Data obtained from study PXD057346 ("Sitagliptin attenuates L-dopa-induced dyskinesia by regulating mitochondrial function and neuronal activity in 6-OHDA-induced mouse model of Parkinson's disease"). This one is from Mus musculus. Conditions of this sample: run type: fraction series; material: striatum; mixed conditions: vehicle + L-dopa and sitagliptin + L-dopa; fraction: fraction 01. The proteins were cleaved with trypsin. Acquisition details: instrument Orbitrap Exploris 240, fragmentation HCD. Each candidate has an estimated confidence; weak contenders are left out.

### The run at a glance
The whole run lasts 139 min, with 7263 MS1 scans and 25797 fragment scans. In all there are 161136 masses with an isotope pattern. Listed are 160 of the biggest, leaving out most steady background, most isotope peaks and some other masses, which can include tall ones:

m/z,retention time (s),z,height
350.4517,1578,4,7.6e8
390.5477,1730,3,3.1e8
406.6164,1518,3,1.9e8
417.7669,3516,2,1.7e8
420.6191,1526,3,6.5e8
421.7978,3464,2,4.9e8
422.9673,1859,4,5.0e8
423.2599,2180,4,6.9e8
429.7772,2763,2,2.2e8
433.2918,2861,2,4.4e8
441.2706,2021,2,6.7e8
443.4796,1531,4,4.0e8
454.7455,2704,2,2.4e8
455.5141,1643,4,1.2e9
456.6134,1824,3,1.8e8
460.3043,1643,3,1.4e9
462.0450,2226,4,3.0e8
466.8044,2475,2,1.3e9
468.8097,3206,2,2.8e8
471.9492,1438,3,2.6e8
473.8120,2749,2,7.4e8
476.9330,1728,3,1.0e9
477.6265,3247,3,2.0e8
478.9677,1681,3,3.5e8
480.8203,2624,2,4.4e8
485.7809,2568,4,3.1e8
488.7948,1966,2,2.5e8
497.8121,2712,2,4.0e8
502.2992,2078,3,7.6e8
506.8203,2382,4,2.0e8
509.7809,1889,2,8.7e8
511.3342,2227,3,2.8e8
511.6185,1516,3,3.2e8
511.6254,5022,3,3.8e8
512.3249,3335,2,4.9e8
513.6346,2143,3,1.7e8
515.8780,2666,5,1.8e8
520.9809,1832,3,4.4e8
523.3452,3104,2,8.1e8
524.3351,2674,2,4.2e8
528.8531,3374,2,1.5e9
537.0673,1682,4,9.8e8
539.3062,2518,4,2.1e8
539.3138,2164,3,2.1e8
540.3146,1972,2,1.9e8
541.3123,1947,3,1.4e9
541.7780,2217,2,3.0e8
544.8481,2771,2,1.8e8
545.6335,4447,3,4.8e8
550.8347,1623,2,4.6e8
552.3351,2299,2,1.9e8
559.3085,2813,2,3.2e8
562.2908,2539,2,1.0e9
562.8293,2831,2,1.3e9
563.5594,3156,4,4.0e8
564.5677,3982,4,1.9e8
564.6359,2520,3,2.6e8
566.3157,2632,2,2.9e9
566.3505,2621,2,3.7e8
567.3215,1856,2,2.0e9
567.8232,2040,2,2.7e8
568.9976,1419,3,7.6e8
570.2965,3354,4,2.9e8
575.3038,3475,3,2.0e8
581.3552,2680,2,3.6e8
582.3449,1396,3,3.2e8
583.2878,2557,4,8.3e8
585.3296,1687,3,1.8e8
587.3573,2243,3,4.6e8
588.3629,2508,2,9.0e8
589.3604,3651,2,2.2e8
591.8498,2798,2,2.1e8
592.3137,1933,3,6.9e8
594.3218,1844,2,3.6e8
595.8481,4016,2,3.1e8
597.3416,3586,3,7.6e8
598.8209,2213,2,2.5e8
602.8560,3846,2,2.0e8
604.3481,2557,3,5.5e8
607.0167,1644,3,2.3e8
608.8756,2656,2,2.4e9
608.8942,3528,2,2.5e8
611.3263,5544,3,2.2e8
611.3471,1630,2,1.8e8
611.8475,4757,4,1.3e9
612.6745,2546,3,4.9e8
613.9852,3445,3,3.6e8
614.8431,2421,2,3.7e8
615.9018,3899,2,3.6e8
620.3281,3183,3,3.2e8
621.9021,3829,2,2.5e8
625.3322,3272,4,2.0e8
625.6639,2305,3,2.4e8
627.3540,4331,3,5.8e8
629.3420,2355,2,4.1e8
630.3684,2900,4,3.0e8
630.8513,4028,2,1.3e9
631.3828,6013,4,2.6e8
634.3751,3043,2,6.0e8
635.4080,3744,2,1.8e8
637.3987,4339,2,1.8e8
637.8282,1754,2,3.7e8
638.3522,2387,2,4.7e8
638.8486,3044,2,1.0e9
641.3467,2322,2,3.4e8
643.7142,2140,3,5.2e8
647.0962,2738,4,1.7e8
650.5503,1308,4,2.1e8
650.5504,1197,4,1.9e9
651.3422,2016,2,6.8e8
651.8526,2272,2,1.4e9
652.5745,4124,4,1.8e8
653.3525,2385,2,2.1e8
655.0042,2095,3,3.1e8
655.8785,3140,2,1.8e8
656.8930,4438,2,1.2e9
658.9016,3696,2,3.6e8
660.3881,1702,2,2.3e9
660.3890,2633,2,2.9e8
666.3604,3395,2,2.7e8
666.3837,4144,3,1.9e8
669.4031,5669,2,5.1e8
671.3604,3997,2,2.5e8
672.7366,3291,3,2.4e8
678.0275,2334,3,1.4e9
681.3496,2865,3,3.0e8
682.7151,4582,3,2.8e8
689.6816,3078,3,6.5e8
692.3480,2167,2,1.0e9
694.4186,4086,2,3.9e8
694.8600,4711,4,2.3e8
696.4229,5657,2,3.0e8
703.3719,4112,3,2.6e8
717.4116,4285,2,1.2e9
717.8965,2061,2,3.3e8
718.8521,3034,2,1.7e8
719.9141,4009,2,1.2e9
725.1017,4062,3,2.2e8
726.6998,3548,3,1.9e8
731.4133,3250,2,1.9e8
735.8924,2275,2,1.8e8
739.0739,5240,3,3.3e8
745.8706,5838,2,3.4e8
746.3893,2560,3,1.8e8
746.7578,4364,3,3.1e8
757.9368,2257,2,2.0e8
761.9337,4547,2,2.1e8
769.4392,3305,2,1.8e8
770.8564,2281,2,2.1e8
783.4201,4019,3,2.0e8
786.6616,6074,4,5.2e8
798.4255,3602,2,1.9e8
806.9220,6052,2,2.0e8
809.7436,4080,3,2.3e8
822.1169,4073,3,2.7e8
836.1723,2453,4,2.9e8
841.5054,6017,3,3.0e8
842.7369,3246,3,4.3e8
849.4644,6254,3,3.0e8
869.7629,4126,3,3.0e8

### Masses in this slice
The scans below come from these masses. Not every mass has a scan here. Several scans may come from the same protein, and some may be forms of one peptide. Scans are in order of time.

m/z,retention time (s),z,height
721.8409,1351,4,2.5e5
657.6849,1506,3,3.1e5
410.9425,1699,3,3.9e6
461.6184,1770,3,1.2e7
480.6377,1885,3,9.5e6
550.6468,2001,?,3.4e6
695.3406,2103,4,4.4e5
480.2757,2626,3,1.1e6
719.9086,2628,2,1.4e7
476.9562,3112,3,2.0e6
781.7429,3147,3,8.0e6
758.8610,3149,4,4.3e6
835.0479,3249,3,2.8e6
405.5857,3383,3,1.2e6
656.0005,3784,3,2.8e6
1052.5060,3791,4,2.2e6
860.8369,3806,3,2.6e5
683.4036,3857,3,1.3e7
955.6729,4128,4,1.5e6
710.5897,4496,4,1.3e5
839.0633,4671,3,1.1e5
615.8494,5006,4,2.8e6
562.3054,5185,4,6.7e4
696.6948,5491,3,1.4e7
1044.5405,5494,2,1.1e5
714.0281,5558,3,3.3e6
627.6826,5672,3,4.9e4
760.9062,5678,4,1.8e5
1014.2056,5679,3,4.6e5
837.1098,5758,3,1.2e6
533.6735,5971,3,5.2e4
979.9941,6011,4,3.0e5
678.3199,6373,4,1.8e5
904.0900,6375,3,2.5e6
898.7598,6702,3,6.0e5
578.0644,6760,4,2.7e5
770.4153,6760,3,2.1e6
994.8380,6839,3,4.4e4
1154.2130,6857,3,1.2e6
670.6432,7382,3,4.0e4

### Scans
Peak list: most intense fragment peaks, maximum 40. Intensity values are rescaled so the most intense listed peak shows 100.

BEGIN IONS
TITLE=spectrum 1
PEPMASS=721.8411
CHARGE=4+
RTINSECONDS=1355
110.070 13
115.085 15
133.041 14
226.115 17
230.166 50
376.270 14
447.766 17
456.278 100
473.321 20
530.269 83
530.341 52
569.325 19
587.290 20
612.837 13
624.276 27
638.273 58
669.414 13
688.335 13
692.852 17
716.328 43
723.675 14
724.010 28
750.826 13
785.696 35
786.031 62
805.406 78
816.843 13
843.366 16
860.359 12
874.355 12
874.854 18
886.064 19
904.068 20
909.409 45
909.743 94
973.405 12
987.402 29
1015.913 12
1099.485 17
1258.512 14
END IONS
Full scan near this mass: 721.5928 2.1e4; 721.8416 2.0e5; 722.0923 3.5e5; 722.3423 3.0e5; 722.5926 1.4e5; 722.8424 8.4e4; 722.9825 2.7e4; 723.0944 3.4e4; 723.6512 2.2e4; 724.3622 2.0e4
Assignments: y1+ 376.270 | y2+ 473.321 | y3+ 530.341 | y7++ 456.278 | y9++ 569.325 | y10++ 612.837 | y11++ 692.852 | y13++ 805.406 | y18+++ 723.675 | y20+++ 785.696 | b4+ 530.269 | b5+ 587.290 | b6+ 716.328 | b11++ 638.273 | b13++ 750.826 | b15++ 874.355 | b17++ 987.402 | b18++ 1015.913 | y4-NH3+ 669.414 | y7-NH3++ 447.766 | b11-NH3+ 1258.512 | a6+ 688.335 | internal-PQ 226.115 | imm. C(cam) 133.041 | cleaved tag 230.166 | y18+++ isotope 724.010 | y20+++ isotope 786.031 | b15++ isotope 874.854
Candidates: {"[TMT6plex]-GGAN[Deamidated]GEC[Carbamidomethyl]GRGEPQC[Carbamidomethyl]SPEGPARGPK[TMT6plex]": "strong, 95%"}

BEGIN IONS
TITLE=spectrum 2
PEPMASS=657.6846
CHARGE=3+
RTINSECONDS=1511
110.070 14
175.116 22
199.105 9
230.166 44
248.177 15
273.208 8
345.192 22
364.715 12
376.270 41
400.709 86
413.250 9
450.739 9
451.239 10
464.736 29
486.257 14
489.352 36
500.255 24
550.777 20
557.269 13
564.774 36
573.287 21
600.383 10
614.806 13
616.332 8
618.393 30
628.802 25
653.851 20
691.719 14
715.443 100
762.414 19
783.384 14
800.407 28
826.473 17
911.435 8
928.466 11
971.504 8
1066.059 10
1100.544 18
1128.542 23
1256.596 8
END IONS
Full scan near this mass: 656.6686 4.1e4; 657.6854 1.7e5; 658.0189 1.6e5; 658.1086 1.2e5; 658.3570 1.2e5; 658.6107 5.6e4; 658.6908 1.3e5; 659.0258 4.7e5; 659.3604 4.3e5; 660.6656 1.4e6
Assignments: y1+ 376.270 | y2+ 489.352 | y3+ 618.393 | y4+ 715.443 | b5+ 800.407 | b5++ 400.709 | b6+ 928.466 | b6++ 464.736 | b7++ 500.255 | b8+ 1128.542 | b8++ 564.774 | b9+ 1256.596 | b9++ 628.802 | y3-H2O+ 600.383 | y5-NH3+ 826.473 | y5-H2O++ 413.250 | b5-NH3+ 783.384 | b6-NH3+ 911.435 | a8+ 1100.544 | cleaved tag 230.166
Candidates: {"[TMT6plex]-RQNGDQAEQPELK[TMT6plex]": "very strong, 99%"}

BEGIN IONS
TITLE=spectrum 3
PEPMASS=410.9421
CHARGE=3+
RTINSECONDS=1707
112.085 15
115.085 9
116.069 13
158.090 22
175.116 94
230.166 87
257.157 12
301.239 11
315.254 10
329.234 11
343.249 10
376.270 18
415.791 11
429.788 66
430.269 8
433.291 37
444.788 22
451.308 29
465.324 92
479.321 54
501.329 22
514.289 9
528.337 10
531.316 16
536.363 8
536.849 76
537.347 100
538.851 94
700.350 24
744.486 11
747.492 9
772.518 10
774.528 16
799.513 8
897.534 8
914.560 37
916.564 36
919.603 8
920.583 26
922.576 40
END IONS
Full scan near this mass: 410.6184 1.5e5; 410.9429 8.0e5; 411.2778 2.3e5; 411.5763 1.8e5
Assignments: y1+ 175.116 | y4+ 430.269 | y5+ 531.316 | y6++ 444.788 | b1+ 343.249 | b4++ 429.788 | b5++ 479.321 | y1-NH3+ 158.090 | y2-NH3+ 257.157 | y5-NH3+ 514.289 | a1+ 315.254 | imm. R-NH3 112.085 | cleaved tag 230.166
Candidates: {"[TMT6plex]-IK[TMT6plex]TGVVR": "very strong, 99%"}

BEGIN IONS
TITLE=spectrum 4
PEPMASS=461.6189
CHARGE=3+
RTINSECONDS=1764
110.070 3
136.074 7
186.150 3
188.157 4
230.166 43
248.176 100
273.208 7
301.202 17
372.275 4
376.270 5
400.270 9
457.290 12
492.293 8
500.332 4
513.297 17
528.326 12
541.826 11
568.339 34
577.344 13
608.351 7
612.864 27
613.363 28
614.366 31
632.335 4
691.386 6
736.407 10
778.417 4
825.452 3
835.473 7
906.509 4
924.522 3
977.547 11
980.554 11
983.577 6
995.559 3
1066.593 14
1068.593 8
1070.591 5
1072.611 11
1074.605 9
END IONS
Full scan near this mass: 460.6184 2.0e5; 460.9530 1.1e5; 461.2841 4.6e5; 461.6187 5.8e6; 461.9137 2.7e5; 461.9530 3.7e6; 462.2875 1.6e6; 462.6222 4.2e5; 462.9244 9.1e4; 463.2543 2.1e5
Assignments: y1+ 376.270 | y7+ 983.577 | y7++ 492.293 | y8++ 541.826 | b1+ 301.202 | b2+ 400.270 | b3+ 457.290 | a1+ 273.208 | a2+ 372.275 | imm. H 110.070 | cleaved tag 230.166
Candidates: {"[TMT6plex]-AVGRGLSHK[TMT6plex]": "weak, 50%"}

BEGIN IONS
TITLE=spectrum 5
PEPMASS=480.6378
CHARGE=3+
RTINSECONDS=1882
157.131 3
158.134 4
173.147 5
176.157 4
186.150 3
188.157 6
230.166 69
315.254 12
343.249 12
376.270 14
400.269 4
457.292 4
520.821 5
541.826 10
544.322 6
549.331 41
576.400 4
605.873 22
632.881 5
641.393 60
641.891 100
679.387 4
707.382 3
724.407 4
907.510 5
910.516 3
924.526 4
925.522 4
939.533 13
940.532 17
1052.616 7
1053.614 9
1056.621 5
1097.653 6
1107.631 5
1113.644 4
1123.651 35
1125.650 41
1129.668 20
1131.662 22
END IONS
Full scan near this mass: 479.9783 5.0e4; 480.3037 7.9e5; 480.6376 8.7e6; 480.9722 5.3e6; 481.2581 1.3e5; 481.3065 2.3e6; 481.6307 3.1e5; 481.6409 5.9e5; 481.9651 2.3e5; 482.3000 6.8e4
Assignments: y1+ 376.270 | y5++ 520.821 | y6+ 1097.653 | y6++ 549.331 | b1+ 343.249 | b2+ 400.269 | b3+ 457.292 | b4+ 544.322 | b5+ 707.382 | a1+ 315.254 | a5+ 679.387 | cleaved tag 230.166
Candidates: {"[TMT6plex]-IGGSYK[TMT6plex]K[TMT6plex]": "very strong, 99%"}

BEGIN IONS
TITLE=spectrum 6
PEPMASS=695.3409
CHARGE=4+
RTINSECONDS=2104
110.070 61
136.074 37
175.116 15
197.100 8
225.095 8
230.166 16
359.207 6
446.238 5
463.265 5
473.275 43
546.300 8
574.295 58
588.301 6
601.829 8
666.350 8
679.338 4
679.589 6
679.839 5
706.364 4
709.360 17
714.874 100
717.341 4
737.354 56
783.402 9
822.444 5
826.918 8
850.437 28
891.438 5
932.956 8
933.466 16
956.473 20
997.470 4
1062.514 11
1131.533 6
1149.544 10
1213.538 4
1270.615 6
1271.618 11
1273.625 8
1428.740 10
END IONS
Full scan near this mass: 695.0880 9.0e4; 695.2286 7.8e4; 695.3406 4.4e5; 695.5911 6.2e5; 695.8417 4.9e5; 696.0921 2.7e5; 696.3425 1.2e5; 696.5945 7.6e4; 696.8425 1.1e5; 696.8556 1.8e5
Assignments: y1+ 175.116 | y4+ 473.275 | y5+ 588.301 | y6+ 717.341 | y8++ 601.829 | y9++ 666.350 | y10+ 1428.740 | y10++ 714.874 | y11++ 783.402 | y12++ 826.918 | y13++ 891.438 | b1+ 359.207 | b2+ 446.238 | b3+ 574.295 | b4+ 737.354 | b5+ 850.437 | b6+ 997.470 | b8+ 1213.538 | y10-NH3++ 706.364 | b7-CH4SO+ 1062.514 | b8-CH4SO+ 1149.544 | a3+ 546.300 | a4+ 709.360 | a5+ 822.444 | p-CH4SO++++ 679.338 | internal-SH-CO 197.100 | internal-SH 225.095 | internal-PEQK[TMT6plex]ED 956.473 | imm. H 110.070 | imm. Y 136.074 | cleaved tag 230.166 | p-CH4SO++++ isotope 679.589 | p-CH4SO++++ 2nd isotope 679.839
Candidates: {"[TMT6plex]-ESQYLM[Oxidation]ESHPEQK[TMT6plex]EDIGQR": "very strong, 99%"}

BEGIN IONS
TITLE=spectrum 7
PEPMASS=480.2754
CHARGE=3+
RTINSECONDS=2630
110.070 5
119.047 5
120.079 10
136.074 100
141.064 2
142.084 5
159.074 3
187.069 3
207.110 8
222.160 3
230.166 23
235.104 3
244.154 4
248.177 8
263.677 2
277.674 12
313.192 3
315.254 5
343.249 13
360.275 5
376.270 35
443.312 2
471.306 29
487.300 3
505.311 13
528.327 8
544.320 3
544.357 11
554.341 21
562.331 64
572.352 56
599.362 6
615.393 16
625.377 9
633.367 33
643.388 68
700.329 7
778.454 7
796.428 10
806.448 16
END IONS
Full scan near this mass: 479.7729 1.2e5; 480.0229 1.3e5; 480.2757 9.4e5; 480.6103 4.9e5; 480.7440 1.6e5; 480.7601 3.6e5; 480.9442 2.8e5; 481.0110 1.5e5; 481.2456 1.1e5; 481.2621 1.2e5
Assignments: y1+ 376.270 | y2+ 505.311 | y3+ 562.331 | y4+ 633.367 | y5+ 796.428 | b1+ 343.249 | b2+ 471.306 | b3+ 572.352 | b4+ 643.388 | b5+ 806.448 | y2-H2O+ 487.300 | y2-H2O++ 244.154 | y3-H2O+ 544.320 | b3-H2O+ 554.341 | b4-H2O+ 625.377 | a1+ 315.254 | a2+ 443.312 | a3+ 544.357 | a4+ 615.393 | a5+ 778.454 | internal-GE-CO 159.074 | internal-GE 187.069 | internal-AY-CO 207.110 | internal-AY 235.104 | imm. Y 136.074 | cleaved tag 230.166
Candidates: {"[TMT6plex]-LQTAYAGEK[TMT6plex]": "very strong, 99%"}

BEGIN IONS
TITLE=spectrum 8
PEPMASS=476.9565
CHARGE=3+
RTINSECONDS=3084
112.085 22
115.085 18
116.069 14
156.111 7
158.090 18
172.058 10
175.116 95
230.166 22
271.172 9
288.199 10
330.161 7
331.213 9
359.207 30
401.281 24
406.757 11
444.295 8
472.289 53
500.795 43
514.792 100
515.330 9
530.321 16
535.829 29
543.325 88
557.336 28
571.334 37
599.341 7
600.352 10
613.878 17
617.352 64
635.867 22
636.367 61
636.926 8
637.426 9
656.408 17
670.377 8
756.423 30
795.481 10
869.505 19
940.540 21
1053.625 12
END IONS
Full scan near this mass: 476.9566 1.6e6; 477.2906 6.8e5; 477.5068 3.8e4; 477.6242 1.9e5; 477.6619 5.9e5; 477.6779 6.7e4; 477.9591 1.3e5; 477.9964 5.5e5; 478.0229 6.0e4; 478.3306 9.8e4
Assignments: y1+ 175.116 | y2+ 288.199 | y3+ 401.281 | y4+ 530.321 | y5+ 617.352 | y9++ 535.829 | b1+ 359.207 | b2+ 472.289 | b3+ 543.325 | b4+ 656.408 | b5++ 406.757 | b7++ 514.792 | b8++ 571.334 | y1-NH3+ 158.090 | y2-NH3+ 271.172 | y5-H2O+ 599.341 | y6-NH3+ 756.423 | y7-NH3+ 869.505 | y8-NH3+ 940.540 | y9-NH3+ 1053.625 | b5-NH3+ 795.481 | a1+ 331.213 | a2+ 444.295 | a3+ 515.330 | internal-SEL 330.161 | imm. R-NH3 112.085 | cleaved tag 230.166
Candidates: {"[TMT6plex]-ELALRSELIR": "very strong, 99%"}

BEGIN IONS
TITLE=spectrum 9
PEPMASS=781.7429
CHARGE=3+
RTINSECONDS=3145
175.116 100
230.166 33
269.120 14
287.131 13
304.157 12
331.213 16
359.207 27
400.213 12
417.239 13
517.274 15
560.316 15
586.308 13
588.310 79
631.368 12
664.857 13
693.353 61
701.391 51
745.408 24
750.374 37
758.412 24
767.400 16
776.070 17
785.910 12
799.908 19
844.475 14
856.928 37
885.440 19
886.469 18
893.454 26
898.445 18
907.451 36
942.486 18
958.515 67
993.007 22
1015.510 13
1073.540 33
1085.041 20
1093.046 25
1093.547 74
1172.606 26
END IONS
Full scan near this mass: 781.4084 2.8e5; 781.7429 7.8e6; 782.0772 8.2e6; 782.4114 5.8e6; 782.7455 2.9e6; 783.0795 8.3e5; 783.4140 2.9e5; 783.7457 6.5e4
Assignments: y1+ 175.116 | y2+ 304.157 | y3+ 417.239 | y5+ 631.368 | y6+ 745.408 | y7+ 844.475 | y8+ 958.515 | y9+ 1073.540 | y10+ 1172.606 | y11++ 664.857 | y17++ 942.486 | y18++ 993.007 | b1+ 359.207 | b3+ 517.274 | b4+ 588.310 | b5+ 701.391 | b6+ 758.412 | b7+ 886.469 | b8+ 1015.510 | b9++ 586.308 | b11++ 693.353 | b12++ 750.374 | b13++ 799.908 | b14++ 856.928 | b15++ 907.451 | y2-NH3+ 287.131 | y3-NH3+ 400.213 | b15-H2O++ 898.445 | a1+ 331.213 | a4+ 560.316 | p-NH3+++ 776.070 | cleaved tag 230.166
Candidates: {"[TMT6plex]-ETGAIGQERVDNVNTIIER": "very strong, 99%"}

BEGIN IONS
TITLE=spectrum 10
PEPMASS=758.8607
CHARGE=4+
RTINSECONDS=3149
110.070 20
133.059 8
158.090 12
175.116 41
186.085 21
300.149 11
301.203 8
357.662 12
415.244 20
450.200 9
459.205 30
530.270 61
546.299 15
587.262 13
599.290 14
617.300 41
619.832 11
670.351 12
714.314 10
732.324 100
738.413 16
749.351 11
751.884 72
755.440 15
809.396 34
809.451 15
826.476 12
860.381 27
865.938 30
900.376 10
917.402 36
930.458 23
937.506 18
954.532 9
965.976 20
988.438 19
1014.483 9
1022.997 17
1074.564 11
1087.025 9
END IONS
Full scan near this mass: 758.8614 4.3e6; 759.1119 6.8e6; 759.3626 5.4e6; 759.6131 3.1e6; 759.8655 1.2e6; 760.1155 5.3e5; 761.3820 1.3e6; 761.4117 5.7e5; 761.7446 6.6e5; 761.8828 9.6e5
Assignments: y1+ 175.116 | y6+ 755.440 | y7+ 826.476 | y8+ 954.532 | y9++ 546.299 | y10++ 619.832 | y11++ 670.351 | y12++ 751.884 | y13++ 809.396 | y14++ 865.938 | y15++ 930.458 | y16++ 965.976 | y17++ 1022.997 | y19++ 1087.025 | b1+ 301.203 | b2+ 415.244 | b3+ 530.270 | b4+ 617.300 | b5+ 732.324 | b6+ 860.381 | b7+ 917.402 | b8+ 988.438 | y1-NH3+ 158.090 | y6-NH3+ 738.413 | y7-NH3+ 809.451 | y8-NH3+ 937.506 | y9-NH3+ 1074.564 | y17-NH3++ 1014.483 | b4-H2O+ 599.290 | b5-H2O+ 714.314 | b7-NH3+ 900.376 | internal-QG 186.085 | imm. H 110.070
Candidates: {"[TMT6plex]-ANDSDQGANAEIDYTFHQAPEVVRR": "very strong, 99%"}

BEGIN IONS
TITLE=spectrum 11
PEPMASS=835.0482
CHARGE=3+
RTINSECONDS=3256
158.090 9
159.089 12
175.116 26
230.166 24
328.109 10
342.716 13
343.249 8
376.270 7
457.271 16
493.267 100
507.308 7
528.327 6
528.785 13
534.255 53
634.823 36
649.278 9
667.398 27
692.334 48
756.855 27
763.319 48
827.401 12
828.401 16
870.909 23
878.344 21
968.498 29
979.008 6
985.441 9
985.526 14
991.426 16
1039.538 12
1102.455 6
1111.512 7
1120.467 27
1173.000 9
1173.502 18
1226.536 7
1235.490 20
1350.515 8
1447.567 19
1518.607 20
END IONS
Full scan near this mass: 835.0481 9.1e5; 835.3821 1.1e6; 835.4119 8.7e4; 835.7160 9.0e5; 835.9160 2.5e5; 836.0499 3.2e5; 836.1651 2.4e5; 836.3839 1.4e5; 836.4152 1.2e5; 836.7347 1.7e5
Assignments: y1+ 175.116 | y5+ 534.255 | y6+ 649.278 | y7+ 763.319 | y8+ 878.344 | y9+ 991.426 | y10+ 1120.467 | y11+ 1235.490 | y12+ 1350.515 | y13+ 1447.567 | y14+ 1518.607 | b1+ 343.249 | b3+ 528.327 | b4++ 342.716 | b6+ 985.526 | b6++ 493.267 | b7++ 528.785 | b9++ 634.823 | b10++ 692.334 | b11++ 756.855 | b13++ 870.909 | b15++ 985.441 | y1-NH3+ 158.090 | y10-H2O+ 1102.455 | b4-NH3+ 667.398 | b6-NH3+ 968.498 | b7-NH3+ 1039.538 | internal-PDD 328.109 | imm. W 159.089 | cleaved tag 230.166
Candidates: {"[TMT6plex]-INARWDAPDDELDNDNSSAR": "very strong, 99%"}

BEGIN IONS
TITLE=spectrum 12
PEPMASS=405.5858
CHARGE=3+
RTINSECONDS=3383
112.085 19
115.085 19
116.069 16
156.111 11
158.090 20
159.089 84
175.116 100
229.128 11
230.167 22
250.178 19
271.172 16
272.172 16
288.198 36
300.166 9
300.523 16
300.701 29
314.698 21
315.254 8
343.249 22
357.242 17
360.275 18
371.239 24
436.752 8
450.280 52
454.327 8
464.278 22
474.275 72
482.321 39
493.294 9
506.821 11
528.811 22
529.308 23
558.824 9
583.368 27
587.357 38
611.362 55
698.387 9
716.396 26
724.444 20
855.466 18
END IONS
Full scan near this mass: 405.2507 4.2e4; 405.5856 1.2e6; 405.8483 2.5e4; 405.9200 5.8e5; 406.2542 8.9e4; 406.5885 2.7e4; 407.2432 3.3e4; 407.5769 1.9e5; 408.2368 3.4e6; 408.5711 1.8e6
Assignments: y1+ 175.116 | y2+ 288.198 | y3+ 474.275 | y4+ 587.357 | y5+ 716.396 | y6++ 436.752 | b1+ 343.249 | b2++ 250.178 | b3++ 314.698 | b4++ 371.239 | b5++ 464.278 | y1-NH3+ 158.090 | y2-NH3+ 271.172 | y3-NH3++ 229.128 | y5-H2O+ 698.387 | y6-NH3+ 855.466 | b2-NH3+ 482.321 | b3-NH3+ 611.362 | b4-NH3+ 724.444 | a1+ 315.254 | internal-LW-CO 272.172 | internal-LW 300.166 | imm. R-NH3 112.085 | imm. W 159.089 | cleaved tag 230.167
Candidates: {"[TMT6plex]-LRELWLR": "very strong, 99%"}

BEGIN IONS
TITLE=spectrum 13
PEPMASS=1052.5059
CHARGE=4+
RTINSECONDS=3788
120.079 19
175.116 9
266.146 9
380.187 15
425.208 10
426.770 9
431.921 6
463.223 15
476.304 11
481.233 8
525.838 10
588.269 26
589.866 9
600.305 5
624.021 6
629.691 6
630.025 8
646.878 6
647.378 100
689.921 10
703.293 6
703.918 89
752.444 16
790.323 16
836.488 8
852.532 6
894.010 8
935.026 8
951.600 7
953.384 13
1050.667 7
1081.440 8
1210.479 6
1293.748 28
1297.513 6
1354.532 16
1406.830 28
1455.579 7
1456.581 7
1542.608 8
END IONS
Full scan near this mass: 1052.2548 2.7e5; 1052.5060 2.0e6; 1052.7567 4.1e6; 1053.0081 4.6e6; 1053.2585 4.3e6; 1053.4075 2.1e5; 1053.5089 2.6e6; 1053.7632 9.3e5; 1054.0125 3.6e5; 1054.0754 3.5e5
Assignments: y1+ 175.116 | y3+ 425.208 | y4+ 588.269 | y5+ 703.293 | y6+ 790.323 | y7+ 953.384 | y8+ 1081.440 | y9+ 1210.479 | y10+ 1297.513 | y11+ 1354.532 | y12+ 1455.579 | y13+ 1542.608 | b3+ 852.532 | b3++ 426.770 | b4+ 951.600 | b4++ 476.304 | b5+ 1050.667 | b5++ 525.838 | b6++ 589.866 | b7+ 1293.748 | b7++ 647.378 | b7+++ 431.921 | b8+ 1406.830 | b8++ 703.918 | b9++ 752.444 | b11++ 836.488 | b13+++ 629.691 | b13-H2O++ 935.026 | internal-PPA 266.146 | internal-PPAN 380.187 | internal-PPANT 481.233 | imm. F 120.079 | b13+++ isotope 630.025 | y12+ isotope 1456.581
Candidates: {"[TMT6plex]-K[TMT6plex]HQVVQDLPPANTFVGTGDTTSTGSEQYSDYSYR": "very strong, 99%"}

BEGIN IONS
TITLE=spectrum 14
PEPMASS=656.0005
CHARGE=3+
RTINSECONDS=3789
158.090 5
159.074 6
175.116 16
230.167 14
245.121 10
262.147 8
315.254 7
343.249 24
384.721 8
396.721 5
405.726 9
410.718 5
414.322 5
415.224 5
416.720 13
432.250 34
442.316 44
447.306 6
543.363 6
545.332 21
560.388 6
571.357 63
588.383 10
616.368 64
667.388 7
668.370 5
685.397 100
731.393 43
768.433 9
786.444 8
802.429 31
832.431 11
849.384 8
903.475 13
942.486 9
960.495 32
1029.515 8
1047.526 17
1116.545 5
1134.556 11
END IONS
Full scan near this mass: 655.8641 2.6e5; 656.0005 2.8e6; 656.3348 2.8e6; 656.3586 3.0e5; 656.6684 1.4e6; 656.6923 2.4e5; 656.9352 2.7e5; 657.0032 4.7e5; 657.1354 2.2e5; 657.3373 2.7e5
Assignments: y1+ 175.116 | y2+ 262.147 | y4+ 432.250 | y5+ 545.332 | y6+ 616.368 | y7+ 731.393 | y8+ 802.429 | y9+ 903.475 | y10+ 960.495 | y11+ 1047.526 | y12+ 1134.556 | b1+ 343.249 | b2+ 442.316 | b3+ 571.357 | b4+ 685.397 | b5+ 832.431 | y1-NH3+ 158.090 | y2-NH3+ 245.121 | y4-NH3+ 415.224 | y10-H2O+ 942.486 | y11-H2O+ 1029.515 | y12-H2O+ 1116.545 | b4-H2O+ 667.388 | b4-NH3+ 668.370 | b5-CH4SO+ 768.433 | a1+ 315.254 | a2+ 414.322 | a3+ 543.363 | internal-GT 159.074 | cleaved tag 230.167
Candidates: {"[TMT6plex]-LVENM[Oxidation]SSGTADALGLSR": "very strong, 99%"}

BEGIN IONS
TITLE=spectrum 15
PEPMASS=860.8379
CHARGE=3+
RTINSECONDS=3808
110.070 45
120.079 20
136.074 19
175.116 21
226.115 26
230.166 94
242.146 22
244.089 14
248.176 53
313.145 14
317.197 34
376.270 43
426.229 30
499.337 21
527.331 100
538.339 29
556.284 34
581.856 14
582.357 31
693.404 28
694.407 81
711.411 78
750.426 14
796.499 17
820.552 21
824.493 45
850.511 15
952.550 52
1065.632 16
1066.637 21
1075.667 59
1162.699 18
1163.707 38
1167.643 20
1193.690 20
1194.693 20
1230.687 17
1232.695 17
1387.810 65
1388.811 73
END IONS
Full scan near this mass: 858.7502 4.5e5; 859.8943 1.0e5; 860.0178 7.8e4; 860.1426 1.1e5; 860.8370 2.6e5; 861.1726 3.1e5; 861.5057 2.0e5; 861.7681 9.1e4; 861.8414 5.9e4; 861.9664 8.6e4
Assignments: y1+ 376.270 | y3+ 820.552 | y6+ 1075.667 | y6++ 538.339 | y7+ 1162.699 | y7++ 581.856 | y9+ 1387.810 | y9++ 694.407 | b1+ 317.197 | b3+ 527.331 | b5+ 711.411 | b6+ 824.493 | b7+ 952.550 | b8+ 1065.632 | b9+ 1193.690 | b5-H2O+ 693.404 | a3+ 499.337 | a6+ 796.499 | internal-QP 226.115 | internal-IQ 242.146 | internal-PQS 313.145 | internal-PSIQ 426.229 | cleaved tag 230.166 | b8+ isotope 1066.637 | b9+ isotope 1194.693 | y9+ isotope 1388.811
Candidates: {"[TMT6plex]-SPLPSIQLQPQSPSASK[TMT6plex]K[TMT6plex]": "very strong, 99%"}

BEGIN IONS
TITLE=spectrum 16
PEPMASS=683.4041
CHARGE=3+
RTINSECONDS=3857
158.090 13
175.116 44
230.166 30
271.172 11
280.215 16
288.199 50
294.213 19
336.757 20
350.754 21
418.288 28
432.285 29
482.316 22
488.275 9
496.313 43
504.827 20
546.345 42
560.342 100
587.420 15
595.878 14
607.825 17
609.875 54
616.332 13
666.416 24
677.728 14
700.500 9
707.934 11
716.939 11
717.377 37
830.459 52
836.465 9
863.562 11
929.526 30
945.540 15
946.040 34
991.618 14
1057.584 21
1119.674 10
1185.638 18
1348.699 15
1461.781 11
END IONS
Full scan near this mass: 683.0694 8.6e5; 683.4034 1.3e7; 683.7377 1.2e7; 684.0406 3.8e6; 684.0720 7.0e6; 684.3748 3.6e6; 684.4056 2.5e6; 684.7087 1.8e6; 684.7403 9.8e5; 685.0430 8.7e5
Assignments: y1+ 175.116 | y2+ 288.199 | y4+ 488.275 | y5+ 616.332 | y6+ 717.377 | y7+ 830.459 | y8+ 929.526 | y9+ 1057.584 | y10+ 1185.638 | y11+ 1348.699 | y12+ 1461.781 | b1+ 587.420 | b1++ 294.213 | b2+ 700.500 | b2++ 350.754 | b3+ 863.562 | b3++ 432.285 | b4+ 991.618 | b4++ 496.313 | b5+ 1119.674 | b5++ 560.342 | b6++ 609.875 | b7++ 666.416 | b8++ 716.939 | y1-NH3+ 158.090 | y2-NH3+ 271.172 | b8-H2O++ 707.934 | p-NH3+++ 677.728 | cleaved tag 230.166
Candidates: {"[TMT6plex]-K[TMT6plex]LYQQVLTQAELR": "very strong, 99%"}

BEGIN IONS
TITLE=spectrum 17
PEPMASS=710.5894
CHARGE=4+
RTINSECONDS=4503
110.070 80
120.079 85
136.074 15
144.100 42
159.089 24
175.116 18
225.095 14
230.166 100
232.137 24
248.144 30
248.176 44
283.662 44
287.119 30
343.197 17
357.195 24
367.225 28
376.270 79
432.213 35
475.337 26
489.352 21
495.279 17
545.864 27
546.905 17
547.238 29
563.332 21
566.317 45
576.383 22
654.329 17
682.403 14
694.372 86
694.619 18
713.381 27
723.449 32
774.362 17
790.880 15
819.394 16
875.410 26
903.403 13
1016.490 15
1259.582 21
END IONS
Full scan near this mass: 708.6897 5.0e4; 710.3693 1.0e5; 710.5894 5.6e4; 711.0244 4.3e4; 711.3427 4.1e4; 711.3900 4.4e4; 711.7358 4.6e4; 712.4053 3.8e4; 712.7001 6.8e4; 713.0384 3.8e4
Assignments: y1+ 175.116 | y2+ 232.137 | y4+ 432.213 | y5+ 547.238 | y7+ 774.362 | y8+ 903.403 | y9+ 1016.490 | y11+ 1259.582 | b1+ 367.225 | b2+ 495.279 | b2++ 248.144 | b3+ 566.317 | b3++ 283.662 | b4+ 713.381 | b4++ 357.195 | b12++ 790.880 | b13++ 819.394 | internal-SH 225.095 | imm. H 110.070 | imm. F 120.079 | imm. W 159.089 | cleaved tag 230.166
Candidates: {"[TMT6plex]-HQAFMAELASHQGWLENIDAEGR": "very strong, 99%"}

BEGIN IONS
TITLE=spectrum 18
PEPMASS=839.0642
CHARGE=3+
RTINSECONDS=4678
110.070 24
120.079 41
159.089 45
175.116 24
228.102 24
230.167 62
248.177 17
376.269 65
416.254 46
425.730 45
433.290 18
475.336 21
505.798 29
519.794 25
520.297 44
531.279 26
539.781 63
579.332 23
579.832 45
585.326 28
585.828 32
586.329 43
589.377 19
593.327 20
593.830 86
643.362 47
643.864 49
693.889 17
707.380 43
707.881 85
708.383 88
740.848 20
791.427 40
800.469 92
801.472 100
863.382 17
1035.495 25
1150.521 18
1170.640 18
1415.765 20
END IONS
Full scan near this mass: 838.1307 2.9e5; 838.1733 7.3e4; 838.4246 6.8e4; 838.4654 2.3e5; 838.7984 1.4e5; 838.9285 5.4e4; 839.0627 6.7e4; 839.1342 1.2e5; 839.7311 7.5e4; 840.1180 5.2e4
Assignments: y1+ 175.116 | y3+ 416.254 | y4+ 531.279 | y6+ 791.427 | y8+ 1035.495 | y9+ 1150.521 | b5++ 425.730 | b7++ 539.781 | b11++ 740.848 | imm. F 120.079 | cleaved tag 230.167
Candidates: {"[TMT6plex]-RSFTEIDTGEDEDFLDLQR": "strong, 90%"}

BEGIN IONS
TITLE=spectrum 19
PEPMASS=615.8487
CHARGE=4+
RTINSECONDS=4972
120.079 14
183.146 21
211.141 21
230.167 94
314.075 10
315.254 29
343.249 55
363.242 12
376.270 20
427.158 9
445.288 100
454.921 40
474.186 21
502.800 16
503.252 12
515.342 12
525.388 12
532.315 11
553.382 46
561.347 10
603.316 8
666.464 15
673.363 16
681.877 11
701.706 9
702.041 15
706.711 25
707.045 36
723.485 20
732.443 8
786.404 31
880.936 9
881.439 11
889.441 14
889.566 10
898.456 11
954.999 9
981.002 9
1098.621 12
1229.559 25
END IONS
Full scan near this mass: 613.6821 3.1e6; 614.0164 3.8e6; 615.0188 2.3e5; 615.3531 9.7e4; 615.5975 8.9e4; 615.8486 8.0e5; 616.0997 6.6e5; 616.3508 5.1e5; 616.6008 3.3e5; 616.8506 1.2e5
Assignments: y1+ 376.270 | y5+ 889.566 | y5++ 445.288 | y6++ 502.800 | y9++ 681.877 | y9+++ 454.921 | y16+++ 706.711 | b1+ 343.249 | b3+ 553.382 | b4+ 666.464 | b5+ 723.485 | b8+ 1098.621 | b12++ 786.404 | y2-NH3+ 515.342 | y4-NH3++ 363.242 | y9-NH3++ 673.363 | y13-NH3++ 889.441 | a1+ 315.254 | a3+ 525.388 | internal-PL-CO 183.146 | internal-PL 211.141 | internal-DSRD 474.186 | imm. F 120.079 | cleaved tag 230.167 | y16+++ isotope 707.045
Candidates: {"[TMT6plex]-LPLLGPYDSRDDFPLRK[TMT6plex]": "very strong, 99%"}

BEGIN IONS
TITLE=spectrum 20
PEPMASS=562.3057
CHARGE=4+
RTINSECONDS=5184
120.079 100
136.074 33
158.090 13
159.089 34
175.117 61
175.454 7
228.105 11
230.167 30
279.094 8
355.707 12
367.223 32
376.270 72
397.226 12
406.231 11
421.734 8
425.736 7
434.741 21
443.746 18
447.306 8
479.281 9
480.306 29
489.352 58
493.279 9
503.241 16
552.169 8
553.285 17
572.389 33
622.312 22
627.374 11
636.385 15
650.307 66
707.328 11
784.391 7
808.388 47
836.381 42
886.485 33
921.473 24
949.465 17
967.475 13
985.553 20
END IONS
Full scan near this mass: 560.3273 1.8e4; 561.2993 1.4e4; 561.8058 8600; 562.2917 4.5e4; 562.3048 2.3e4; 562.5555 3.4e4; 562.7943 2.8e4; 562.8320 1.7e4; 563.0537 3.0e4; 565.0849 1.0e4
Assignments: y1+ 376.270 | y2+ 489.352 | y3+ 636.385 | b1+ 367.223 | b2+ 480.306 | b3+ 627.374 | b6+ 886.485 | b6++ 443.746 | b7+ 985.553 | b7++ 493.279 | y3-CH4SO+ 572.389 | b4-H2O++ 355.707 | b5-H2O++ 406.231 | b6-H2O++ 434.741 | internal-YD 279.094 | imm. F 120.079 | imm. Y 136.074 | cleaved tag 230.167
Candidates: {"[TMT6plex]-HLFTTGVVYDTFM[Oxidation]LK[TMT6plex]": "very strong, 99%"}

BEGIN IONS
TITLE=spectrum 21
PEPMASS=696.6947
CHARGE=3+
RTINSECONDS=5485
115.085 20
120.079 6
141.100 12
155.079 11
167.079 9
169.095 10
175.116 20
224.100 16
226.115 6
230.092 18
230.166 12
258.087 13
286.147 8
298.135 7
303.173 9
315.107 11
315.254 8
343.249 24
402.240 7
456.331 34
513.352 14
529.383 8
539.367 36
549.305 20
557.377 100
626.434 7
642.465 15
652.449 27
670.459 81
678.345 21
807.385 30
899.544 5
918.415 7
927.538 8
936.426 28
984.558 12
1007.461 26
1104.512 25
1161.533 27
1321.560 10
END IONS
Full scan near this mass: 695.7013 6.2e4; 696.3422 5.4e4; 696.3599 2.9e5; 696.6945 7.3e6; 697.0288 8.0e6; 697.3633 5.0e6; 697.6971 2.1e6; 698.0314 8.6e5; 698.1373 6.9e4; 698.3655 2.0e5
Assignments: y1+ 175.116 | y2+ 303.173 | y3+ 402.240 | y4+ 549.305 | y5+ 678.345 | y6+ 807.385 | y7+ 936.426 | y8+ 1007.461 | y9+ 1104.512 | y10+ 1161.533 | y11+ 1321.560 | b1+ 343.249 | b2+ 456.331 | b3+ 557.377 | b4+ 670.459 | b6+ 927.538 | b7+ 984.558 | y2-NH3+ 286.147 | y7-H2O+ 918.415 | b3-H2O+ 539.367 | b4-H2O+ 652.449 | a1+ 315.254 | a3+ 529.383 | a4+ 642.465 | a6+ 899.544 | internal-PA-CO 141.100 | internal-GP 155.079 | internal-PA 169.095 | internal-GPA 226.115 | internal-PC[Carbamidomethyl]-CO 230.092 | internal-PC[Carbamidomethyl] 258.087 | internal-PAE 298.135 | internal-PC[Carbamidomethyl]G 315.107 | imm. F 120.079 | cleaved tag 230.166
Candidates: {"[TMT6plex]-LLTLPC[Carbamidomethyl]GPAEEEFVQR": "very strong, 99%"}

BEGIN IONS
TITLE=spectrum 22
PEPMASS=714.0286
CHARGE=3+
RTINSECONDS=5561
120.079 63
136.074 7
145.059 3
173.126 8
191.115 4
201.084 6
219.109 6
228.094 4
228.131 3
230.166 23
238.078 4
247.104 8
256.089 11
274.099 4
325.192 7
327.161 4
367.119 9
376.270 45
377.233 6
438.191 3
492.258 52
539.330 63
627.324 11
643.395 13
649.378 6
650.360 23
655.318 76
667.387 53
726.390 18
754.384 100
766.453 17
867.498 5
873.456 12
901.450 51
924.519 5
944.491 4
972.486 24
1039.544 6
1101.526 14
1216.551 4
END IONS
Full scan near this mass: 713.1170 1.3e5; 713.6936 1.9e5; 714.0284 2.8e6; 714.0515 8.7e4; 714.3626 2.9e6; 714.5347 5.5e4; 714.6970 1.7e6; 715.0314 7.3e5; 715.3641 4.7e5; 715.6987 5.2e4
Assignments: y1+ 376.270 | y2+ 539.330 | y3+ 667.387 | y4+ 766.453 | y5+ 867.498 | y6+ 924.519 | y7+ 1039.544 | b1+ 377.233 | b2+ 492.258 | b3+ 655.318 | b4+ 754.384 | b5+ 901.450 | b6+ 972.486 | b7+ 1101.526 | b8+ 1216.551 | y3-H2O+ 649.378 | y3-NH3+ 650.360 | a3+ 627.324 | a4+ 726.390 | a5+ 873.456 | a6+ 944.491 | internal-FA-CO 191.115 | internal-AE 201.084 | internal-FA 219.109 | internal-VQ 228.131 | internal-N[Deamidated]GT-H2O 256.089 | internal-N[Deamidated]GT 274.099 | imm. F 120.079 | imm. Y 136.074 | cleaved tag 230.166
Candidates: {"[TMT6plex]-FDYVFAEN[Deamidated]GTVQYK[TMT6plex]": "very strong, 99%"}

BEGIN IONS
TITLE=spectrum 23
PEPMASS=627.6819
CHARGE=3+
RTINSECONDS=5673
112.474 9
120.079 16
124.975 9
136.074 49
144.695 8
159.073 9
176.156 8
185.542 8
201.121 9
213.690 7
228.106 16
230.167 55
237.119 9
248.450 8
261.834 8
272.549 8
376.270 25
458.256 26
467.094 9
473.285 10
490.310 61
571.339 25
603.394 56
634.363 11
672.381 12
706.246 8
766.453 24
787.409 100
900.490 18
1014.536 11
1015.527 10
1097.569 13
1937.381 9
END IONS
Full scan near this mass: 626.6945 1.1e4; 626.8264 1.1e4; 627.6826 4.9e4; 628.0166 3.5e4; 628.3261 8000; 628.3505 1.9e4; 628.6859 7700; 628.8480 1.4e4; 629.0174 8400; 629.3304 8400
Assignments: y1+ 376.270 | y2+ 490.310 | y3+ 603.394 | y4+ 766.453 | b2+ 458.256 | b3+ 571.339 | b4+ 672.381 | b5+ 787.409 | b6+ 900.490 | b7+ 1014.536 | y2-NH3+ 473.285 | b8-H2O+ 1097.569 | imm. Y 136.074 | cleaved tag 230.167
Candidates: {"[TMT6plex]-PMLTDLNTYLNK[TMT6plex]": "very strong, 99%"}

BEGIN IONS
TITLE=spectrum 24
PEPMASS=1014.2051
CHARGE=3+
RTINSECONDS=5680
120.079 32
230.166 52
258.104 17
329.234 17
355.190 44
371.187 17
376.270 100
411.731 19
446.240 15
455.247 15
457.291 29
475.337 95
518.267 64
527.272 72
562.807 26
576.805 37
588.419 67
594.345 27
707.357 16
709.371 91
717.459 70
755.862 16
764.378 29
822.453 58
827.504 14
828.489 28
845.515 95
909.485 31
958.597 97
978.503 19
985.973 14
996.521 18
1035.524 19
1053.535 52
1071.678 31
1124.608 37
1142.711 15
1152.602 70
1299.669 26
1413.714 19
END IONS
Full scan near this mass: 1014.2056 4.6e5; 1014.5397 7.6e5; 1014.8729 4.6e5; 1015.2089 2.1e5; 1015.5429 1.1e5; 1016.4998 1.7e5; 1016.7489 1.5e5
Assignments: y1+ 376.270 | y2+ 475.337 | y3+ 588.419 | y4+ 717.459 | y5+ 845.515 | y6+ 958.597 | y7+ 1071.678 | y8+ 1142.711 | b1+ 329.234 | b2+ 457.291 | b3+ 594.345 | b4+ 709.371 | b4++ 355.190 | b5+ 822.453 | b5++ 411.731 | b6+ 909.485 | b6++ 455.247 | b7+ 996.521 | b8+ 1053.535 | b8++ 527.272 | b9+ 1152.602 | b9++ 576.805 | b10+ 1299.669 | b11+ 1413.714 | b11++ 707.357 | b12++ 764.378 | y5-H2O+ 827.504 | y5-NH3+ 828.489 | b6-H2O++ 446.240 | b7-H2O+ 978.503 | b8-H2O+ 1035.524 | b8-H2O++ 518.267 | b12-NH3++ 755.862 | a9+ 1124.608 | internal-QE 258.104 | internal-IQE 371.187 | imm. F 120.079 | cleaved tag 230.166
Candidates: {"[TMT6plex]-VQHDLSSGVFNNQENAIIQEIVK[TMT6plex]": "very strong, 99%"}

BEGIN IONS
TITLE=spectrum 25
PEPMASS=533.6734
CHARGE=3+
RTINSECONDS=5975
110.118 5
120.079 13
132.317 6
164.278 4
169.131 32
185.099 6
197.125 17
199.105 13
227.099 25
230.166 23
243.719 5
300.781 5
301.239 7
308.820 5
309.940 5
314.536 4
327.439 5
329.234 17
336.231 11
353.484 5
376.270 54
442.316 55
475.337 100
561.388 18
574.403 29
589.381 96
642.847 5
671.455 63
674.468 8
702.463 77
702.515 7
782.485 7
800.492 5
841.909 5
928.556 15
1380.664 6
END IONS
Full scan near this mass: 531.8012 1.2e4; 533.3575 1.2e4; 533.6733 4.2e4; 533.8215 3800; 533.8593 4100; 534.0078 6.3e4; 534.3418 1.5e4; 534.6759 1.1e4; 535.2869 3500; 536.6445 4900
Assignments: y1+ 376.270 | y2+ 475.337 | y3+ 574.403 | y4+ 671.455 | y4++ 336.231 | y5+ 800.492 | b1+ 329.234 | b2+ 442.316 | b3+ 589.381 | b4+ 702.463 | b6+ 928.556 | y5-H2O+ 782.485 | a1+ 301.239 | a3+ 561.388 | a4+ 674.468 | internal-PV-CO 169.131 | internal-PV 197.125 | internal-PE-CO 199.105 | internal-PE 227.099 | imm. F 120.079 | cleaved tag 230.166
Candidates: {"[TMT6plex]-VLFLPEPVVK[TMT6plex]": "very strong, 99%"}

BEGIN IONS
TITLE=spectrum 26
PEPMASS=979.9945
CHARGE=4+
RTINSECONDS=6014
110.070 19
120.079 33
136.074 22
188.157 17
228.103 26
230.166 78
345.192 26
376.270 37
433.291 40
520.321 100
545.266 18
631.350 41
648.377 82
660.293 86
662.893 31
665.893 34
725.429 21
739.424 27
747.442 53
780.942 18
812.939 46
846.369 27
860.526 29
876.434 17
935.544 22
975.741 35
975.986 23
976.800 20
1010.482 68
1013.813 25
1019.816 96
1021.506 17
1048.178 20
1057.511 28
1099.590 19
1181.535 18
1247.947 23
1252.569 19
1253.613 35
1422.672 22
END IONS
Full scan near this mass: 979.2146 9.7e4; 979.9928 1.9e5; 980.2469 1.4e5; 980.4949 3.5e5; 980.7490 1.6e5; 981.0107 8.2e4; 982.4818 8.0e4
Assignments: y1+ 376.270 | y2+ 433.291 | y3+ 520.321 | y4+ 648.377 | y5+ 747.442 | y6+ 860.526 | b1+ 345.192 | b3+ 545.266 | b4+ 660.293 | b5+ 846.369 | b21+++ 976.800 | b22+++ 1019.816 | b23+++ 1057.511 | y4-NH3+ 631.350 | p-NH3++++ 975.741 | internal-FFSK[TMT6plex] 739.424 | imm. F 120.079 | cleaved tag 230.166 | p-NH3++++ isotope 975.986
Candidates: {"[TMT6plex]-DAEDWFFSK[TMT6plex]TEELNREVATNSELVQSGK[TMT6plex]": "strong, 90%"}

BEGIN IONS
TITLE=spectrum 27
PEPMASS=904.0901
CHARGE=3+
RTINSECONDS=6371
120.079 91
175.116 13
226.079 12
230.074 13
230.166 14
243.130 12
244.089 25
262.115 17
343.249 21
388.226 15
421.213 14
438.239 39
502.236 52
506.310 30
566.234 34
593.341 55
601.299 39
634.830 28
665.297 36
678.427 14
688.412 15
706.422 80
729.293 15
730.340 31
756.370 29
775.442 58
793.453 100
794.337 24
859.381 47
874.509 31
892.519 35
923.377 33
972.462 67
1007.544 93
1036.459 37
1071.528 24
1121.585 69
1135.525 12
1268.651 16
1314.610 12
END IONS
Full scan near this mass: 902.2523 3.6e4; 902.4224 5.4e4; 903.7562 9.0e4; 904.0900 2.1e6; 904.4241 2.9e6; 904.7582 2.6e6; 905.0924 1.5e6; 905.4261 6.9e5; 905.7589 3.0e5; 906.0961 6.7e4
Assignments: y1+ 175.116 | y4+ 566.234 | y5+ 729.293 | b1+ 343.249 | b2+ 506.310 | b3+ 593.341 | b4+ 706.422 | b5+ 793.453 | b6+ 892.519 | b7+ 1007.544 | b8+ 1121.585 | b9+ 1268.651 | y4-CH4SO+ 502.236 | y5-CH4SO+ 665.297 | y6-CH4SO+ 794.337 | y7-CH4SO+ 923.377 | y8-CH4SO+ 1036.459 | y9-CH4SO+ 1135.525 | b4-H2O+ 688.412 | b5-H2O+ 775.442 | b6-H2O+ 874.509 | a4+ 678.427 | internal-NE-H2O 226.079 | internal-DN 230.074 | internal-LE 243.130 | internal-NE 244.089 | internal-NF 262.115 | imm. F 120.079 | cleaved tag 230.166
Candidates: {"[TMT6plex]-LYSLSVDNFNEVLEEYPM[Oxidation]M[Oxidation]R": "very strong, 99%"}

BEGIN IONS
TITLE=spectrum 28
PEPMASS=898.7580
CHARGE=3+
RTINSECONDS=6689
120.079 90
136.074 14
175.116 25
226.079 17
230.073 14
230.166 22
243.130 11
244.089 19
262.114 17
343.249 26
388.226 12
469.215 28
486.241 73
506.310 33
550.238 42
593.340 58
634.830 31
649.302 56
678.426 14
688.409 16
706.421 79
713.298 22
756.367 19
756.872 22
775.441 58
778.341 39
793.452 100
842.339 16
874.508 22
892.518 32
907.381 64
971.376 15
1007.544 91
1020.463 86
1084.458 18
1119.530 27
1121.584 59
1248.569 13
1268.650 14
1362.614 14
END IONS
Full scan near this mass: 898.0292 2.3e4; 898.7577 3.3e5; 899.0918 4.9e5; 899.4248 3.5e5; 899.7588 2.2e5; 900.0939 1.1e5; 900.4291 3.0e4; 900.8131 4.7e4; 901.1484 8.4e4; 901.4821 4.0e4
Against scan 27, this peptide measures about 16.00 Da lighter. The peaks in common include scan 27's b3+, b4+, b5+, b6+, b7+, b8+, b9+ and y1+. Moved by the same mass: scan 27's y4+ to 550.238, y5+ to 713.298.
Assignments: y1+ 175.116 | y4+ 550.238 | y5+ 713.298 | y6+ 842.339 | y7+ 971.376 | y8+ 1084.458 | b1+ 343.249 | b2+ 506.310 | b3+ 593.340 | b4+ 706.421 | b5+ 793.452 | b6+ 892.518 | b7+ 1007.544 | b8+ 1121.584 | b9+ 1268.650 | y4-CH4SO+ 486.241 | y5-CH4SO+ 649.302 | y7-CH4SO+ 907.381 | y8-CH4SO+ 1020.463 | y9-CH4SO+ 1119.530 | y10-CH4SO+ 1248.569 | y11-CH4SO+ 1362.614 | y12-H2O++ 778.341 | b4-H2O+ 688.409 | b5-H2O+ 775.441 | b6-H2O+ 874.508 | a4+ 678.426 | internal-NE-H2O 226.079 | internal-DN 230.073 | internal-LE 243.130 | internal-NE 244.089 | internal-NF 262.114 | imm. F 120.079 | imm. Y 136.074 | cleaved tag 230.166
Candidates: {"[TMT6plex]-LYSLSVDNFNEVLEEYPMM[Oxidation]R": "weak, 50%", "[TMT6plex]-LYSLSVDNFNEVLEEYPM[Oxidation]MR": "weak, 50%"}
The site of the modification is ambiguous.

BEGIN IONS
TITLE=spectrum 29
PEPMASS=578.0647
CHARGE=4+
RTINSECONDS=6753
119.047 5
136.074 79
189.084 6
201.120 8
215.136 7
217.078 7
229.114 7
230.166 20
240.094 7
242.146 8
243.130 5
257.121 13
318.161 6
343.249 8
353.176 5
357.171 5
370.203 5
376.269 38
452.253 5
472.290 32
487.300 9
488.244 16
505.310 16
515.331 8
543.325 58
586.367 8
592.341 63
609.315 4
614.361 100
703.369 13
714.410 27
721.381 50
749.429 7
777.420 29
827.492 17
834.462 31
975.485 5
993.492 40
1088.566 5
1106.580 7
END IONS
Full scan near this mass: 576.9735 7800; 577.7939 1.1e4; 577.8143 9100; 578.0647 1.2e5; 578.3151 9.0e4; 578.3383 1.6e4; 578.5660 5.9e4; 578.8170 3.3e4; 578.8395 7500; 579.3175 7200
Assignments: y1+ 376.269 | y2+ 505.310 | y3+ 592.341 | y4+ 721.381 | y5+ 834.462 | b1+ 343.249 | b2+ 472.290 | b3+ 543.325 | b4+ 614.361 | b5+ 777.420 | b7+ 993.492 | b8+ 1106.580 | y2-H2O+ 487.300 | y4-H2O+ 703.369 | b7-H2O+ 975.485 | b8-H2O+ 1088.566 | a3+ 515.331 | a4+ 586.367 | a5+ 749.429 | internal-TD-CO 189.084 | internal-DL-CO 201.120 | internal-LE-CO 215.136 | internal-TD 217.078 | internal-DL 229.114 | internal-LQ 242.146 | internal-LE 243.130 | internal-QQ 257.121 | internal-DLQ 357.171 | internal-LQQ 370.203 | imm. Y 136.074 | cleaved tag 230.166
Candidates: {"[TMT6plex]-LEAAYTDLQQILESEK[TMT6plex]": "very strong, 99%"}

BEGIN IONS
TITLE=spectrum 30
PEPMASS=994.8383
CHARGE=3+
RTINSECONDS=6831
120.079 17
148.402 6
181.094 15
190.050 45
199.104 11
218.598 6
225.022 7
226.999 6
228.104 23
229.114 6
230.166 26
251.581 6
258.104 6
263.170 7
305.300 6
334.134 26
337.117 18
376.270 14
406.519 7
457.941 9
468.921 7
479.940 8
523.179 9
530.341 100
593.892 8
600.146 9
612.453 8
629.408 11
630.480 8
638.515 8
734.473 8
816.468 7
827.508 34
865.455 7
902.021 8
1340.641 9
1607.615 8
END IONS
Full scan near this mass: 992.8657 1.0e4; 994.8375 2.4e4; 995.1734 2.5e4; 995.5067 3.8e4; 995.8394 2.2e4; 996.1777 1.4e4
Assignments: y1+ 376.270 | y3+ 530.341 | y4+ 629.408 | y6+ 827.508 | y10++ 734.473 | b1+ 190.050 | b2+ 337.117 | b4+ 523.179 | internal-PT-H2O 181.094 | internal-PT 199.104 | internal-DL 229.114 | internal-FAD 334.134 | imm. F 120.079 | cleaved tag 230.166
Candidates: {"[Acetyl]-M[Oxidation]FADLDYDIEEDK[TMT6plex]LGIPTVPGK[TMT6plex]": "strong, 90%"}

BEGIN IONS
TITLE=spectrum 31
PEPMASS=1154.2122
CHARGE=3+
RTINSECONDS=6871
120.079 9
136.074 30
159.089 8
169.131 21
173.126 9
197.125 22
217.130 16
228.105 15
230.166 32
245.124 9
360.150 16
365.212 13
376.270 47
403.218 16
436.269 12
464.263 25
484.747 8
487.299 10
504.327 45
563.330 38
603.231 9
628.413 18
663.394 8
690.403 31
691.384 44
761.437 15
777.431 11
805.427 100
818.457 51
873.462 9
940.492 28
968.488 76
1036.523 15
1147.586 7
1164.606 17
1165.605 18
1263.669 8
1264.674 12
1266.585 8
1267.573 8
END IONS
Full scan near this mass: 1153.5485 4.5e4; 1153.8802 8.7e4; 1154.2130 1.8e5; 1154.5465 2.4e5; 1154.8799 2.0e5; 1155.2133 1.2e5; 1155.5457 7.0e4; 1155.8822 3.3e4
Assignments: -
Candidates: no peptide assigned

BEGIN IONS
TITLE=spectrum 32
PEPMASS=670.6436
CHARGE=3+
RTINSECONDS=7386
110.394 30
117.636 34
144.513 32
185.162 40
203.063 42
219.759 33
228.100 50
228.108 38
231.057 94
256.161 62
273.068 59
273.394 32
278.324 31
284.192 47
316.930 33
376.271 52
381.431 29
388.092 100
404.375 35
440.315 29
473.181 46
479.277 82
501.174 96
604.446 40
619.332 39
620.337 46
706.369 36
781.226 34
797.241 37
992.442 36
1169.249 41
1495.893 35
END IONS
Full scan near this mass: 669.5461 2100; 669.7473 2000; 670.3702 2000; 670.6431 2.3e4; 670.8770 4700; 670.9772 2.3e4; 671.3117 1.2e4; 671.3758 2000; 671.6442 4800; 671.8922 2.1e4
Assignments: -
Candidates: no reliable match

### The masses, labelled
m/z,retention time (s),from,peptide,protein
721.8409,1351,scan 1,[TMT6plex]-GGAN[Deamidated]GEC[Carbamidomethyl]GRGEPQC[Carbamidomethyl]SPEGPARGPK[TMT6plex],Hcn2
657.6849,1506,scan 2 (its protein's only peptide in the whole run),[TMT6plex]-RQNGDQAEQPELK[TMT6plex],Foxk2 (rests on one peptide)
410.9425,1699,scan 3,[TMT6plex]-IK[TMT6plex]TGVVR,Tbca
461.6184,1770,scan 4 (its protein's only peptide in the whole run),[TMT6plex]-AVGRGLSHK[TMT6plex] (uncertain),"Prrc2c, if the peptide is right (rests on one peptide)"
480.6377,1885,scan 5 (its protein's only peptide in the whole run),[TMT6plex]-IGGSYK[TMT6plex]K[TMT6plex],Cp (rests on one peptide)
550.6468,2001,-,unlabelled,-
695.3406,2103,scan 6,[TMT6plex]-ESQYLM[Oxidation]ESHPEQK[TMT6plex]EDIGQR,Sptb
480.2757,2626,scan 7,[TMT6plex]-LQTAYAGEK[TMT6plex],Sptb
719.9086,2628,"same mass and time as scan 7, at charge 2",[TMT6plex]-LQTAYAGEK[TMT6plex],Sptb
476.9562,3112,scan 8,[TMT6plex]-ELALRSELIR,Sptb
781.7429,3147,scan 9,[TMT6plex]-ETGAIGQERVDNVNTIIER,a variant or close relative of Sptb
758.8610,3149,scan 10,[TMT6plex]-ANDSDQGANAEIDYTFHQAPEVVRR,Pcdh1
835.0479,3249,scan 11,[TMT6plex]-INARWDAPDDELDNDNSSAR,Sptb
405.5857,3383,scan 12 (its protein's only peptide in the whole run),[TMT6plex]-LRELWLR,Lrrc4 (or a close relative) (rests on one peptide)
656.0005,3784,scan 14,[TMT6plex]-LVENM[Oxidation]SSGTADALGLSR,Galectin (E9QAC6)
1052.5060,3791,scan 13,[TMT6plex]-K[TMT6plex]HQVVQDLPPANTFVGTGDTTSTGSEQYSDYSYR,Pcdh1
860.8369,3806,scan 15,[TMT6plex]-SPLPSIQLQPQSPSASK[TMT6plex]K[TMT6plex],Pcdh1
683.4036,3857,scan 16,[TMT6plex]-K[TMT6plex]LYQQVLTQAELR,Sptb
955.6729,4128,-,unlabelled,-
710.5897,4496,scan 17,[TMT6plex]-HQAFMAELASHQGWLENIDAEGR,Sptb
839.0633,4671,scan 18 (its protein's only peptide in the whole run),[TMT6plex]-RSFTEIDTGEDEDFLDLQR,Kcnb2 (rests on one peptide)
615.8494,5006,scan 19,[TMT6plex]-LPLLGPYDSRDDFPLRK[TMT6plex],Hdac5
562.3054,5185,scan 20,[TMT6plex]-HLFTTGVVYDTFM[Oxidation]LK[TMT6plex],Hdac5
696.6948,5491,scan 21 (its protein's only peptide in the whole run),[TMT6plex]-LLTLPC[Carbamidomethyl]GPAEEEFVQR,Mrps9 (rests on one peptide)
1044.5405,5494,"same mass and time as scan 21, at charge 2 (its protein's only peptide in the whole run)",[TMT6plex]-LLTLPC[Carbamidomethyl]GPAEEEFVQR,Mrps9 (rests on one peptide)
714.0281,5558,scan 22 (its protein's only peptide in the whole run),[TMT6plex]-FDYVFAEN[Deamidated]GTVQYK[TMT6plex],Pmm1 (rests on one peptide)
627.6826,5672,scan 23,[TMT6plex]-PMLTDLNTYLNK[TMT6plex],Galectin (E9QAC6)
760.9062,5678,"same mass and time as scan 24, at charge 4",[TMT6plex]-VQHDLSSGVFNNQENAIIQEIVK[TMT6plex],Hcn2
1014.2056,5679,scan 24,[TMT6plex]-VQHDLSSGVFNNQENAIIQEIVK[TMT6plex],Hcn2
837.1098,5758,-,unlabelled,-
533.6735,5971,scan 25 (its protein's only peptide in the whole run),[TMT6plex]-VLFLPEPVVK[TMT6plex],Sdk1 (rests on one peptide)
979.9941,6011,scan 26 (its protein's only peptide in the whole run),[TMT6plex]-DAEDWFFSK[TMT6plex]TEELNREVATNSELVQSGK[TMT6plex],"Krt17 (or a close relative), a contaminant (rests on one peptide)"
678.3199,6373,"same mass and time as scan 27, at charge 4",[TMT6plex]-LYSLSVDNFNEVLEEYPM[Oxidation]M[Oxidation]R,Hcn2 (or a close relative)
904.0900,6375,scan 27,[TMT6plex]-LYSLSVDNFNEVLEEYPM[Oxidation]M[Oxidation]R,Hcn2 (or a close relative)
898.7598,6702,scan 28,[TMT6plex]-LYSLSVDNFNEVLEEYPMM[Oxidation]R (site uncertain),Hcn2 (or a close relative)
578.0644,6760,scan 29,[TMT6plex]-LEAAYTDLQQILESEK[TMT6plex],Tbca
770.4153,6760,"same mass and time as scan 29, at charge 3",[TMT6plex]-LEAAYTDLQQILESEK[TMT6plex],Tbca
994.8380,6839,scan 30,[Acetyl]-M[Oxidation]FADLDYDIEEDK[TMT6plex]LGIPTVPGK[TMT6plex],Galectin (E9QAC6)
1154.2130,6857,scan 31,unlabelled,-
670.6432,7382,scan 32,unlabelled,-

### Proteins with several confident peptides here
- Scans 1, 24, 27 and 28: 3 peptides of Potassium/sodium hyperpolarization-activated cyclic nucleotide-gated channel 2 (Hcn2, O88703). These scans cover residues 76-99, 603-622 and 647-669 of its 863 residues. 1 of the peptides could also come from a close relative.
- Scans 3 and 29: 2 peptides of Tubulin-specific chaperone A (Tbca, P48428). These scans cover residues 11-17 and 71-86 of its 108 residues.
- Scans 6, 7, 8, 9, 11, 16 and 17: 7 peptides of Spectrin beta chain, erythrocytic (Sptb, P15508) or of its close relatives.
- Scans 10, 13 and 15: 3 peptides of Protocadherin 1 (Pcdh1, F7BJK1). These scans cover residues 143-167 and 812-862 of its 1077 residues.
- Scans 14, 23 and 30: 3 peptides of Galectin (Gm49486, E9QAC6). These scans cover residues 1-22, 125-141 and 230-241 of its 530 residues.
- Scans 19 and 20: 2 peptides of Histone deacetylase 5 (Hdac5, Q9Z2V6). These scans cover residues 231-247 and 670-684 of its 1113 residues.